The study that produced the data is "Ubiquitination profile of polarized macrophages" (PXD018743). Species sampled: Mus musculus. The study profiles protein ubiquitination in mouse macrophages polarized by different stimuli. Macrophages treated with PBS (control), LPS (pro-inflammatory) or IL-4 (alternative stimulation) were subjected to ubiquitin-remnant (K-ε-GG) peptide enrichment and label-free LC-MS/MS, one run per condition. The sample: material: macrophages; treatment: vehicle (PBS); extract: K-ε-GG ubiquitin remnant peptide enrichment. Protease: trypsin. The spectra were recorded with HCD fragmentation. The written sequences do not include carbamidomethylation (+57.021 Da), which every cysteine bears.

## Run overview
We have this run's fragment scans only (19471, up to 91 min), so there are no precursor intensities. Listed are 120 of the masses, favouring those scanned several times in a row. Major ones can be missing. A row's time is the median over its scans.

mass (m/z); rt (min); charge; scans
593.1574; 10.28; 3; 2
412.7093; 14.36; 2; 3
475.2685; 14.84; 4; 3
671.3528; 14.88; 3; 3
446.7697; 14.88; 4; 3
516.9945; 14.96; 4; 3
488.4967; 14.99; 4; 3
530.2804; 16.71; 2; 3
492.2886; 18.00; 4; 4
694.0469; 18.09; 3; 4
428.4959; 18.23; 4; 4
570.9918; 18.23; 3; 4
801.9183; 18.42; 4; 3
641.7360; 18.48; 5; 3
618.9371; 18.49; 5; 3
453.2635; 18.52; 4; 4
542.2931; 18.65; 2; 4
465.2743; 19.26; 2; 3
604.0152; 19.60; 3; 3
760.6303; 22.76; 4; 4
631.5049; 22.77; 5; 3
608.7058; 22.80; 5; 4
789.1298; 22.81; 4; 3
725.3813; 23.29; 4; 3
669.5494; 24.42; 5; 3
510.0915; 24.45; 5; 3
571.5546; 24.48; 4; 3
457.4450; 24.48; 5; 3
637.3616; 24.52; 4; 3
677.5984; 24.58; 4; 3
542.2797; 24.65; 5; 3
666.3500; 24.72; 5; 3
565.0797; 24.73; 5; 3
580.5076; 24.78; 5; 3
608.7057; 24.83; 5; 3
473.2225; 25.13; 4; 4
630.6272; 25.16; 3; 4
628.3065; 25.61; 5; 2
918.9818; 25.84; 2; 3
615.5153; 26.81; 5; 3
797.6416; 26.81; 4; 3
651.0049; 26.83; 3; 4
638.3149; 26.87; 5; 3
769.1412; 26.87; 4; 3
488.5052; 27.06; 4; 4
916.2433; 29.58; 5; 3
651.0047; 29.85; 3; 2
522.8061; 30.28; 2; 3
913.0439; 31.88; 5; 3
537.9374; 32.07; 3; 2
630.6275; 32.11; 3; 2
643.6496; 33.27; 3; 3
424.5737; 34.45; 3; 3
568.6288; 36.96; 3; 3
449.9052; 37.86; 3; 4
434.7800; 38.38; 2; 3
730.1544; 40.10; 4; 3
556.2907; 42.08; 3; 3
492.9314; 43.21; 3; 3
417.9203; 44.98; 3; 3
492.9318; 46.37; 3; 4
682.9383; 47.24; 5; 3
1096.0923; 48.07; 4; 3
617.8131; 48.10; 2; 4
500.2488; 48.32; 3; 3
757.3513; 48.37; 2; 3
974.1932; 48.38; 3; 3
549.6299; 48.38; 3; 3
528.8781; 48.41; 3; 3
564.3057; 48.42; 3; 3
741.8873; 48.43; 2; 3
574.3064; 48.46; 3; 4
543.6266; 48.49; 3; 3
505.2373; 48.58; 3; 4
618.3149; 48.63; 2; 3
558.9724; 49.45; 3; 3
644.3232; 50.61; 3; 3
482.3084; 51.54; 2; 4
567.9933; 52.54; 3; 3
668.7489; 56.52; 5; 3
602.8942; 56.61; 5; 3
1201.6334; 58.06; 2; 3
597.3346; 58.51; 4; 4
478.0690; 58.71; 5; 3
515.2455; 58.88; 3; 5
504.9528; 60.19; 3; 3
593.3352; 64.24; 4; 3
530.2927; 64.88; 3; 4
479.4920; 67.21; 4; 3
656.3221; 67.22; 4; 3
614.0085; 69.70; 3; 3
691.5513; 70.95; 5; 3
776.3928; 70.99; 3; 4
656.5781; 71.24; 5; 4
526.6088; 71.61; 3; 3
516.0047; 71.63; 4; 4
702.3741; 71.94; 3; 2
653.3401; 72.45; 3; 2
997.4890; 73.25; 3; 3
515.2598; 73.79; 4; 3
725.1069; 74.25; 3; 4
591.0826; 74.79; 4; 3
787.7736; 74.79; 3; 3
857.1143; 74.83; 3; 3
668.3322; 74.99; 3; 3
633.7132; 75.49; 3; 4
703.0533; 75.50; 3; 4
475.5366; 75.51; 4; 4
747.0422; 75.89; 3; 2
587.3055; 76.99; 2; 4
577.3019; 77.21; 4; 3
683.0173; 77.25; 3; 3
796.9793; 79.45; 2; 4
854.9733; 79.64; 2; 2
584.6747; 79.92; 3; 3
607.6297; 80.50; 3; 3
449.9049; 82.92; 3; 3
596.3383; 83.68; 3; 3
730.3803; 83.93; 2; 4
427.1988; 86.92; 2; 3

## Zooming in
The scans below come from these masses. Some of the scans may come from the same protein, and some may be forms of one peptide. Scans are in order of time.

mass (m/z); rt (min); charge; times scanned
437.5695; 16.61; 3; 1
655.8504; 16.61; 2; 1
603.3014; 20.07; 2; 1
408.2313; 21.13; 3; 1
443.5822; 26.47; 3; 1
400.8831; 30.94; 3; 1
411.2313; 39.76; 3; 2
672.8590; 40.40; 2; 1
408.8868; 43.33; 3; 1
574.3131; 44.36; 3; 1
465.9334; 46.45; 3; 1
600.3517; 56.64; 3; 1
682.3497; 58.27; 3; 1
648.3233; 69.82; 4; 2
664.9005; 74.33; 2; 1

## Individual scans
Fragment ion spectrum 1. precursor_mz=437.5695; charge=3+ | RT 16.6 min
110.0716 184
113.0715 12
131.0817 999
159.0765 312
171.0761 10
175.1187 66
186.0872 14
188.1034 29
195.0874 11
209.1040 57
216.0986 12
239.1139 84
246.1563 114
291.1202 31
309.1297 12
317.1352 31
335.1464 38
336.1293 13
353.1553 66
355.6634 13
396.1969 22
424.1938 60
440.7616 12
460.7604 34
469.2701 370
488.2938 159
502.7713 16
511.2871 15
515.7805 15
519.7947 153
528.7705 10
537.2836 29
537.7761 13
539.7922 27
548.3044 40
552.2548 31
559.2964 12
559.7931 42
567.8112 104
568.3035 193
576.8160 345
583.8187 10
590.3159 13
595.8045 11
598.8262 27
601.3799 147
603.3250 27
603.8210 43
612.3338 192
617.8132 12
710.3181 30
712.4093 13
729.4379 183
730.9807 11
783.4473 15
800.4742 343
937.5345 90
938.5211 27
Identified fragments: 110.0716 immonium H, 131.0817 a2, 159.0765 b2, 175.1187 y1, 186.0872 internal-AN, 188.1034 internal-NT-CO, 209.1040 internal-HA, 216.0986 internal-NT, 239.1139 internal-TH, 246.1563 y2, 335.1464 internal-NTH-H2O, 353.1553 internal-NTH, 355.6634 b7++, 424.1938 internal-ANTH, 460.7604 y7-NH3++, 469.2701 y7++, 488.2938 y3, 519.7947 y8++, 559.7931 b10-H2O++, 567.8112 y9-H2O++, 568.3035 y9-NH3++, 576.8160 y9++, 601.3799 y4, 603.3250 y10-H2O++, 603.8210 y10-NH3++, 612.3338 y10++, 710.3181 b7, 712.4093 y5-NH3, 729.4379 y5, 783.4473 y6-NH3, 800.4742 y6, 937.5345 y7
What it could be: {"SANTHAQIK[GG]AR": "very strong"}
From: Growth/differentiation factor 15 (Gdf15, Q9Z0J7)

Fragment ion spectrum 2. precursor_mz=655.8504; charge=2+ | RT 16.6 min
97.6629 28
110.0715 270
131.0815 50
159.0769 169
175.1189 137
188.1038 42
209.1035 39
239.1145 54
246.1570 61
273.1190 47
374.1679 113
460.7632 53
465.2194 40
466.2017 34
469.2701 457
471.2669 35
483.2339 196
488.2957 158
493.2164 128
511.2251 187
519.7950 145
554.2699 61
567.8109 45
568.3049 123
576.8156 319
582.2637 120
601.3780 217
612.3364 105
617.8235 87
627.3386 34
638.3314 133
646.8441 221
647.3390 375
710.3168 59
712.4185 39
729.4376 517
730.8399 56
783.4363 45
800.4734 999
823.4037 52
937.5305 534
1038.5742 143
The same neutral mass as scan 1, in a different charge state and at about the same time. Recurring here: that scan's y4, y5, y6, y7, y7++, y8++, y9++ and y10++.
Identified fragments: 110.0715 immonium H, 131.0815 a2, 159.0769 b2, 175.1189 y1, 209.1035 internal-HA, 239.1145 internal-TH, 246.1570 y2, 273.1190 b3, 374.1679 b4, 460.7632 y7-NH3++, 469.2701 y7++, 471.2669 y3-NH3, 483.2339 a5, 488.2957 y3, 493.2164 b5-H2O, 511.2251 b5, 519.7950 y8++, 554.2699 a6, 567.8109 y9-H2O++, 568.3049 y9-NH3++, 576.8156 y9++, 582.2637 b6, 601.3780 y4, 612.3364 y10++, 646.8441 p-H2O++, 647.3390 p-NH3++, 710.3168 b7, 712.4185 y5-NH3, 729.4376 y5, 800.4734 y6, 823.4037 b8, 937.5305 y7, 1038.5742 y8
What it could be: {"SANTHAQIK[GG]AR": "very strong"}
From: Growth/differentiation factor 15 (Gdf15, Q9Z0J7)

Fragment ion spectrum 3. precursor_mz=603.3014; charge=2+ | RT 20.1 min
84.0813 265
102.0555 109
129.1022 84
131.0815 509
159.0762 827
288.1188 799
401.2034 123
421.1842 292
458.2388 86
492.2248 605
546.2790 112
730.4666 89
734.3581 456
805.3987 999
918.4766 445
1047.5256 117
Identified fragments: 84.0813 immonium K-NH3, 102.0555 immonium E, 129.1022 y1-H2O, 131.0815 a2, 159.0762 b2, 288.1188 b3, 401.2034 b4, 421.1842 y4, 492.2248 y5, 734.3581 y6, 805.3987 y7, 918.4766 y8, 1047.5256 y9
What it could be: {"SAELAK[GG]AGGCK": "very strong"}
From: Protein HTATIP2 (Htatip2, Q9Z2G9)

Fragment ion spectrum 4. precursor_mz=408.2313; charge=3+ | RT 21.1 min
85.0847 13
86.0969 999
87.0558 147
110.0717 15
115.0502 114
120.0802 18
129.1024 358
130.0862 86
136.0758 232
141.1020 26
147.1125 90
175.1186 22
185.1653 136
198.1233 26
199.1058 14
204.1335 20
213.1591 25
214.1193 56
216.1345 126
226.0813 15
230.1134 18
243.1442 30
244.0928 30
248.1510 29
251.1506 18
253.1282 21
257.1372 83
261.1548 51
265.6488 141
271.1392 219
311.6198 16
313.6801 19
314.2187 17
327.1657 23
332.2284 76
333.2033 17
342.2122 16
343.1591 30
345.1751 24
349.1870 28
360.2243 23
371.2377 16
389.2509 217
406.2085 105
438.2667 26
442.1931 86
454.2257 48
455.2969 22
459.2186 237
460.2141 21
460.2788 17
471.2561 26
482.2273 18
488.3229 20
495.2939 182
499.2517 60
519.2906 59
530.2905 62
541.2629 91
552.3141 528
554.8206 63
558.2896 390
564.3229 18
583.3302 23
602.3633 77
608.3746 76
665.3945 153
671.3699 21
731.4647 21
Identified fragments: 86.0969 immonium L/I, 87.0558 immonium N, 129.1024 y1-H2O, 130.0862 y1-NH3, 136.0758 immonium Y, 147.1125 y1, 185.1653 internal-VL-CO, 198.1233 b2-H2O, 199.1058 b2-NH3, 213.1591 internal-VL, 214.1193 internal-NV, 216.1345 b2, 226.0813 internal-EN-H2O, 230.1134 b4++, 244.0928 internal-EN, 327.1657 b3-H2O, 333.2033 y4++, 343.1591 internal-ENV, 345.1751 b3, 371.2377 y2-H2O, 389.2509 y2, 406.2085 internal-YK[GG], 442.1931 b4-NH3, 459.2186 b4, 471.2561 internal-KENV, 519.2906 internal-LYK[GG], 530.2905 a5, 541.2629 b5-NH3, 552.3141 y3, 558.2896 b5, 665.3945 y4, 671.3699 b6
What it could be: {"SKENVLYK[GG]K": "very strong"}
From: 26S proteasome regulatory subunit 4 (Psmc1, P62192)

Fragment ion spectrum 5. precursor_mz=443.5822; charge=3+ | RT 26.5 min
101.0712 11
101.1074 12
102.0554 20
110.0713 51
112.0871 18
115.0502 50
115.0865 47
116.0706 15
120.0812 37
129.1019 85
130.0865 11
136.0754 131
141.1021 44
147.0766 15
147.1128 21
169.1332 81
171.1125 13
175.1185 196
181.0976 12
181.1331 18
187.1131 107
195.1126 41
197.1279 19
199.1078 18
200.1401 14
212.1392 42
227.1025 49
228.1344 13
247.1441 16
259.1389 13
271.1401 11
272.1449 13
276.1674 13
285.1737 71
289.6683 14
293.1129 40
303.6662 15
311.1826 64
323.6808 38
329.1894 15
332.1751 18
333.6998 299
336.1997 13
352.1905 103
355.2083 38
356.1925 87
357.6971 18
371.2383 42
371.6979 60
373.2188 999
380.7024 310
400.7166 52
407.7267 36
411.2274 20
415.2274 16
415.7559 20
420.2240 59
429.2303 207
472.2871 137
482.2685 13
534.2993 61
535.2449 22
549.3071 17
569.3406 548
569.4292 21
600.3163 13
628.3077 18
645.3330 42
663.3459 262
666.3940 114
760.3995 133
Identified fragments: 101.1074 a1, 102.0554 immonium E, 112.0871 immonium R-NH3, 136.0754 immonium Y, 169.1332 internal-PV-CO, 171.1125 internal-PT-CO, 175.1185 y1, 181.0976 internal-PT-H2O, 187.1131 y3++, 195.1126 internal-PP, 197.1279 internal-PV, 199.1078 internal-PT, 227.1025 internal-EP, 228.1344 y4-NH3++, 259.1389 y2-NH3, 276.1674 y2, 285.1737 y5++, 293.1129 internal-YE, 332.1751 b4++, 333.6998 y6++, 355.2083 y3-H2O, 356.1925 y3-NH3, 371.2383 b2, 371.6979 b5-H2O++, 373.2188 y3, 380.7024 b5++, 420.2240 b6-H2O++, 429.2303 b6++, 472.2871 y4, 534.2993 b3, 569.3406 y5, 645.3330 b4-H2O, 663.3459 b4, 666.3940 y6, 760.3995 b5
What it could be: {"KK[GG]YEPPVPTR": "strong", "K[GG]KYEPPVPTR": "very weak"}
From: 26S proteasome regulatory subunit 4 (Psmc1, P62192)

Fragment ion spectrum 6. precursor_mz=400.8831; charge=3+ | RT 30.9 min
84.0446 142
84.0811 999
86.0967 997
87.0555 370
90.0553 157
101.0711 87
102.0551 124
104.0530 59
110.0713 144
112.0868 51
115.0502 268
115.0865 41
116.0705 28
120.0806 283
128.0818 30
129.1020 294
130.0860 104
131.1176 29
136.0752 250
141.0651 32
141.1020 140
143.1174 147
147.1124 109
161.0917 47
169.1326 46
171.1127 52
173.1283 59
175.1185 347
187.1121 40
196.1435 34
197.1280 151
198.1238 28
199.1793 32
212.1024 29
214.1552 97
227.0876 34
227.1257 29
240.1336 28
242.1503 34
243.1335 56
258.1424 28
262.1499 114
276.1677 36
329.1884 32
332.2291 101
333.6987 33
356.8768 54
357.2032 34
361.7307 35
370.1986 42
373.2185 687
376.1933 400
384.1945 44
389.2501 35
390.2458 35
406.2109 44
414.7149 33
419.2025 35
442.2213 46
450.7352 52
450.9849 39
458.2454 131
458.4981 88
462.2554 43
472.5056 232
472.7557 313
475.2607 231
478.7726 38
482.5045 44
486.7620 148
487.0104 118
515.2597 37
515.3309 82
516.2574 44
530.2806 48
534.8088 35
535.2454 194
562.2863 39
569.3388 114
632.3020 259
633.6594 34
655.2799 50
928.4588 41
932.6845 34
Against scan 5, the neutral mass is about 128.10 Da lighter. Recurring here: scan 5's y1, y2, y3, y3++, y5 and y6++. Moved by the same mass: that scan's b3 to 406.2109 (b2 here), b4 to 535.2454 (b3 here), b5 to 632.3020 (b4 here).
Identified fragments: 84.0446 immonium E-H2O, 102.0551 immonium E, 112.0868 immonium R-NH3, 136.0752 immonium Y, 175.1185 y1, 187.1121 y3++, 276.1677 y2, 333.6987 y6++, 373.2185 y3, 406.2109 b2, 414.7149 b6++, 535.2454 b3, 569.3388 y5, 632.3020 b4
What it could be: {"K[GG]YEPPVPTR": "very strong"}
From: 26S proteasome regulatory subunit 4 (Psmc1, P62192)

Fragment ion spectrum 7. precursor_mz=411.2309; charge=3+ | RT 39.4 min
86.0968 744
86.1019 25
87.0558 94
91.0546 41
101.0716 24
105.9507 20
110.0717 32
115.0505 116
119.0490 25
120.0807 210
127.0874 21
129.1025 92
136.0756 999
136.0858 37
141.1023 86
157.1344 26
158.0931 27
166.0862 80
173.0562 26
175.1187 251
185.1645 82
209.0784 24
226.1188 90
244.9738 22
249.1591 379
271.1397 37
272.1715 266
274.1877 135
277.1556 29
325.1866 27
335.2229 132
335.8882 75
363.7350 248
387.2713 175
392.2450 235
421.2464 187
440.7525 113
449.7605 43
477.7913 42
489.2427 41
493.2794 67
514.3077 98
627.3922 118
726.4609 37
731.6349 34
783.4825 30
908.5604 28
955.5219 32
Identified fragments: 86.0968 immonium L/I, 136.0756 immonium Y, 158.0931 y1-NH3, 173.0562 internal-GD, 175.1187 y1, 249.1591 a2, 274.1877 y2, 277.1556 b2, 363.7350 y5++, 387.2713 y3, 392.2450 y6++, 440.7525 y7-H2O++, 449.7605 y7++, 726.4609 y5, 783.4825 y6
What it could be: {"YLGDGPK[GG]LVR": "very strong"}
From: 26S proteasome regulatory subunit 4 (Psmc1, P62192)

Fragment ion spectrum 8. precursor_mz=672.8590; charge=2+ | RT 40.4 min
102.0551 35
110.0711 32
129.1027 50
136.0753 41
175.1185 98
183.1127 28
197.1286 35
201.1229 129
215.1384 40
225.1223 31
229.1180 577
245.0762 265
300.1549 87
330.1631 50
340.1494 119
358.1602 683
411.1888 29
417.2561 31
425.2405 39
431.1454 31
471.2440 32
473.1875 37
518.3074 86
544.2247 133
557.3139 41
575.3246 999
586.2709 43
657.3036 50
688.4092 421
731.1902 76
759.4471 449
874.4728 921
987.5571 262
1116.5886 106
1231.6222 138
Identified fragments: 102.0551 immonium E, 175.1185 y1, 201.1229 a2, 229.1180 b2, 245.0762 internal-DE, 300.1549 internal-LDA, 330.1631 a3, 340.1494 b3-H2O, 358.1602 b3, 417.2561 y2, 471.2440 b4, 473.1875 internal-DELD, 518.3074 y3, 557.3139 y4-H2O, 575.3246 y4, 586.2709 b5, 657.3036 b6, 688.4092 y5, 759.4471 y6, 874.4728 y7, 987.5571 y8, 1116.5886 y9, 1231.6222 y10
What it could be: {"IDELDAIGTK[GG]R": "moderate", "IDEIDAIGTK[GG]R": "very weak"}
From: 26S proteasome regulatory subunit 4 (Psmc1, P62192) (or a close relative)

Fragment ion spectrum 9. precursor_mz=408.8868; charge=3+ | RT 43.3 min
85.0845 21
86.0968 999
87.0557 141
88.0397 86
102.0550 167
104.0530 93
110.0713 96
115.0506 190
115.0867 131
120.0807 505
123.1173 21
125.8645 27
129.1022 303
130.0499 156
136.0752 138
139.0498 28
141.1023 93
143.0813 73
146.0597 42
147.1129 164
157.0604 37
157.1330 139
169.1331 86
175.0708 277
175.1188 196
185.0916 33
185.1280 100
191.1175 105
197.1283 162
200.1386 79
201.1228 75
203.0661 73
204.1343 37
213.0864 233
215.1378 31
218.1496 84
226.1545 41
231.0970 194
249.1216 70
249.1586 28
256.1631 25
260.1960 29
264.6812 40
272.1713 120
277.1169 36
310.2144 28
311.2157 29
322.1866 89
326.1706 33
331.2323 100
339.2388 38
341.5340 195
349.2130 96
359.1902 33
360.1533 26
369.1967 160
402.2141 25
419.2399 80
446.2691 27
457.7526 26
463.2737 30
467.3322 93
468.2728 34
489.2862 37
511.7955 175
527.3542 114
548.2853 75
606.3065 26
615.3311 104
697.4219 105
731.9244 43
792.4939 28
Identified fragments: none
What it could be: unidentified

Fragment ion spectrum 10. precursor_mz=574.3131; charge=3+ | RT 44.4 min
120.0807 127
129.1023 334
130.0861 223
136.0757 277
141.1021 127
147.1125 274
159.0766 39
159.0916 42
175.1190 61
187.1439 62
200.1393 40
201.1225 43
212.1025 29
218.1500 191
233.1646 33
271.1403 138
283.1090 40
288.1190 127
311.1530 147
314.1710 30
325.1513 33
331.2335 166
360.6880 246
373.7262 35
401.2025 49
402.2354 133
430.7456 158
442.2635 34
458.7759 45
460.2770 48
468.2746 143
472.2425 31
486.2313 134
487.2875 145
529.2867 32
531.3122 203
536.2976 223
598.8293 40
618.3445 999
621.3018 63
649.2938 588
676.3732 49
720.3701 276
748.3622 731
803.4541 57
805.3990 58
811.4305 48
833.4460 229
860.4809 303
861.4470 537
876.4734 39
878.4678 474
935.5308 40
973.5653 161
Identified fragments: 129.1023 y1-H2O, 130.0861 y1-NH3, 136.0757 immonium Y, 147.1125 y1, 159.0766 internal-SA, 200.1393 y2-H2O, 201.1225 y2-NH3, 218.1500 y2, 288.1190 internal-SAE, 314.1710 internal-AEL, 325.1513 b5++, 331.2335 y3, 401.2025 internal-SAEL, 430.7456 y7++, 442.2635 y4-H2O, 460.2770 y4, 486.2313 b4, 487.2875 y8++, 531.3122 y5, 618.3445 y6, 621.3018 a5, 649.2938 b5, 720.3701 a6, 748.3622 b6, 811.4305 y13++, 833.4460 a7, 860.4809 y7, 861.4470 b7, 973.5653 y8
What it could be: {"VDRDYVLK[GG]SAELAK": "very strong"}
From: Protein HTATIP2 (Htatip2, Q9Z2G9)

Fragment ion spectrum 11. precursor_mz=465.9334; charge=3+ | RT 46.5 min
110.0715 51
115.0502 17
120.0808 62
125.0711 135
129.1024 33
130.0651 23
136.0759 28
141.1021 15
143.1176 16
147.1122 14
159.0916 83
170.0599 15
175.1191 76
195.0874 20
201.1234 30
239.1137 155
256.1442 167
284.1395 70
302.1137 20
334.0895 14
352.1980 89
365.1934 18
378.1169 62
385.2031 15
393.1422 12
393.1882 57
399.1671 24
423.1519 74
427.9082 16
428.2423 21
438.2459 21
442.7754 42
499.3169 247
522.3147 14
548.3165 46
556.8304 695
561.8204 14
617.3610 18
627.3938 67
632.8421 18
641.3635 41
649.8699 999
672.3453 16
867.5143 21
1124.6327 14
Identified fragments: 159.0916 immonium W, 175.1191 y1, 256.1442 a2, 284.1395 b2, 302.1137 internal-WD, 385.2031 b6++, 399.1671 b3, 442.7754 y6++, 499.3169 y7++, 548.3165 y8-NH3++, 556.8304 y8++, 627.3938 y4, 641.3635 y9-NH3++, 649.8699 y9++, 867.5143 y6-NH3
What it could be: {"PWDITRPLK[GG]R": "very strong"}
From: Growth/differentiation factor 15 (Gdf15, Q9Z0J7)

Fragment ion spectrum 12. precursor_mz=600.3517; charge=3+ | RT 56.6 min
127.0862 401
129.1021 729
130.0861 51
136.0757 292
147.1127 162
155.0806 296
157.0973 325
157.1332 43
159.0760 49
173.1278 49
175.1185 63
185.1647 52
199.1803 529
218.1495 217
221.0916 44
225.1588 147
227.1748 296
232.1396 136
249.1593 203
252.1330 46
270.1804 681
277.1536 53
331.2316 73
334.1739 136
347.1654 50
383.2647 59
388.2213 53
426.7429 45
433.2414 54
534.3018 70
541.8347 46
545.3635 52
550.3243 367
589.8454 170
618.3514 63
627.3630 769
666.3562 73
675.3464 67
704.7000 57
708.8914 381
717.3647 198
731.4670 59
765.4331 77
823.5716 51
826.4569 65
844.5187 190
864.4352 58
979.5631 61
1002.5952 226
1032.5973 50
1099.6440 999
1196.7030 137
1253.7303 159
Identified fragments: 127.0862 internal-GP-CO, 129.1021 a2, 130.0861 y1-NH3, 136.0757 immonium Y, 147.1127 y1, 155.0806 internal-GP, 157.0973 b2, 159.0760 internal-GT, 199.1803 internal-IL-CO, 218.1495 y2, 221.0916 internal-YG, 227.1748 internal-IL, 249.1593 internal-LY-CO, 252.1330 internal-GPP, 270.1804 b3, 277.1536 internal-LY, 331.2316 y3, 334.1739 internal-LYG, 383.2647 b4, 545.3635 y5, 550.3243 y10++, 589.8454 y11-H2O++, 618.3514 y12-H2O++, 627.3630 y12++, 708.8914 y13++, 765.4331 y14++, 844.5187 y7, 1002.5952 y9, 1099.6440 y10, 1196.7030 y11, 1253.7303 y12
What it could be: {"GVILYGPPGTGK[GG]TLLAK": "very strong"}
From: 26S proteasome regulatory subunit 4 (Psmc1, P62192)

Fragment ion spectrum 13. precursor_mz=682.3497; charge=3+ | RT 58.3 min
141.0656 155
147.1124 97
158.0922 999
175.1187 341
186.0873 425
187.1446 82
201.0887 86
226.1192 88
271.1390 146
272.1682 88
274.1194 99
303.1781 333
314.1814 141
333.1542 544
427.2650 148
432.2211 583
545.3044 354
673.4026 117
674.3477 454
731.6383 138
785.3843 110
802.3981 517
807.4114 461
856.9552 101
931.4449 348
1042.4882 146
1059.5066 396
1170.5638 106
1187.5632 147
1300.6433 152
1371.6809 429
Identified fragments: 158.0922 a2, 175.1187 y1, 186.0873 b2, 303.1781 y2, 314.1814 internal-K[GG]A, 333.1542 b3, 427.2650 internal-K[GG]AL, 432.2211 b4, 545.3044 y4, 674.3477 y5, 785.3843 y6-NH3, 802.3981 y6, 807.4114 b13++, 856.9552 y13++, 931.4449 y7, 1042.4882 y8-NH3, 1059.5066 y8, 1187.5632 y9, 1300.6433 y10, 1371.6809 b11
What it could be: {"NAFVK[GG]ALQQEQEIEQR": "very strong"}
From: Transcriptional repressor p66-beta (Gatad2b, Q8VHR5)

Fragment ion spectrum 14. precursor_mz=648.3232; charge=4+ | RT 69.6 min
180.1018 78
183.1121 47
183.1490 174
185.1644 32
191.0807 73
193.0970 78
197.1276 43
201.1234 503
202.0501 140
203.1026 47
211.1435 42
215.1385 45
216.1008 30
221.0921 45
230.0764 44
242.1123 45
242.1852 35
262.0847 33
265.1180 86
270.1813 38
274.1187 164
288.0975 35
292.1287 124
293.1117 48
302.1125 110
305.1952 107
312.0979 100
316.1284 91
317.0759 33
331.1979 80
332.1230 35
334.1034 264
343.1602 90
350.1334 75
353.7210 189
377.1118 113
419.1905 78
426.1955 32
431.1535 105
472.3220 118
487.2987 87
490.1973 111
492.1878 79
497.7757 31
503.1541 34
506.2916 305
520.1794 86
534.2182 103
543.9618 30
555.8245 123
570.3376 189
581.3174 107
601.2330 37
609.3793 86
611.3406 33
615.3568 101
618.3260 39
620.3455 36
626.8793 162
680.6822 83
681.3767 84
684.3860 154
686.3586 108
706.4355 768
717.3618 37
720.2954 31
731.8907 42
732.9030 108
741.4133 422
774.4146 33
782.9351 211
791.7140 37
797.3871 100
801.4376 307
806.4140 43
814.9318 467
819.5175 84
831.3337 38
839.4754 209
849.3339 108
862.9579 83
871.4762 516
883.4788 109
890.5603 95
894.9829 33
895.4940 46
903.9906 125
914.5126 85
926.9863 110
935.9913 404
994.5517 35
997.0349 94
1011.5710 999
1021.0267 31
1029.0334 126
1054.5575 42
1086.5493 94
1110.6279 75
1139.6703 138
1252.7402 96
Identified fragments: none
What it could be: not identified

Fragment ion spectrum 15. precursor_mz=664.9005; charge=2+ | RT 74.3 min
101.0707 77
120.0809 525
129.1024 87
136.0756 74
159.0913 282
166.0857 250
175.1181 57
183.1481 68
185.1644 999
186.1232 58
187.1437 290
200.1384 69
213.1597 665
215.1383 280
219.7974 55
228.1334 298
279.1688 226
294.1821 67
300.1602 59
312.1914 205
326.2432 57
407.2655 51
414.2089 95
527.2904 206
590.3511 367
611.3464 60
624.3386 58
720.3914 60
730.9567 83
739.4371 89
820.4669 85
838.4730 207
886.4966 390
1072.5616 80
Identified fragments: none
What it could be: unidentified

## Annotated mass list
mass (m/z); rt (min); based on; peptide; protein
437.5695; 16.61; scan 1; SANTHAQIK[GG]AR; Gdf15
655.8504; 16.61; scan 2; SANTHAQIK[GG]AR; Gdf15
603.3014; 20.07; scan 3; SAELAK[GG]AGGCK; Htatip2
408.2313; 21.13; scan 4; SKENVLYK[GG]K; Psmc1
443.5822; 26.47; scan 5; KK[GG]YEPPVPTR (site uncertain); Psmc1
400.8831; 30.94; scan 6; K[GG]YEPPVPTR; Psmc1
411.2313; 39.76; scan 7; YLGDGPK[GG]LVR; Psmc1
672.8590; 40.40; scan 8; IDELDAIGTK[GG]R (I or L uncertain); Psmc1 (or a close relative)
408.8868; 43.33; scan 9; no label; -
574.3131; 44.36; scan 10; VDRDYVLK[GG]SAELAK; Htatip2
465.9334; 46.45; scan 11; PWDITRPLK[GG]R; Gdf15
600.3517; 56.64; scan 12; GVILYGPPGTGK[GG]TLLAK; Psmc1
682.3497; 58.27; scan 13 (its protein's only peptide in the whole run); NAFVK[GG]ALQQEQEIEQR; Gatad2b (rests on one peptide)
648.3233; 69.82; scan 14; no label; -
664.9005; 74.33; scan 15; no label; -

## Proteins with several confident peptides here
- Scans 1, 2 and 11: 2 peptides of Growth/differentiation factor 15 (Gdf15, Q9Z0J7). These scans cover residues 134-143 and 245-255 of its 303 residues.
- Scans 3 and 10: 2 peptides of Protein HTATIP2 (Htatip2, Q9Z2G9). These scans cover residues 107-125 of its 242 residues.
- Scans 4, 5, 6, 7, 8 and 12: 6 peptides of 26S proteasome regulatory subunit 4 (Psmc1, P62192). These scans cover residues 23-32, 221-237, 259-268, 284-294 and 422-430 of its 440 residues. 1 of the peptides could also come from a close relative.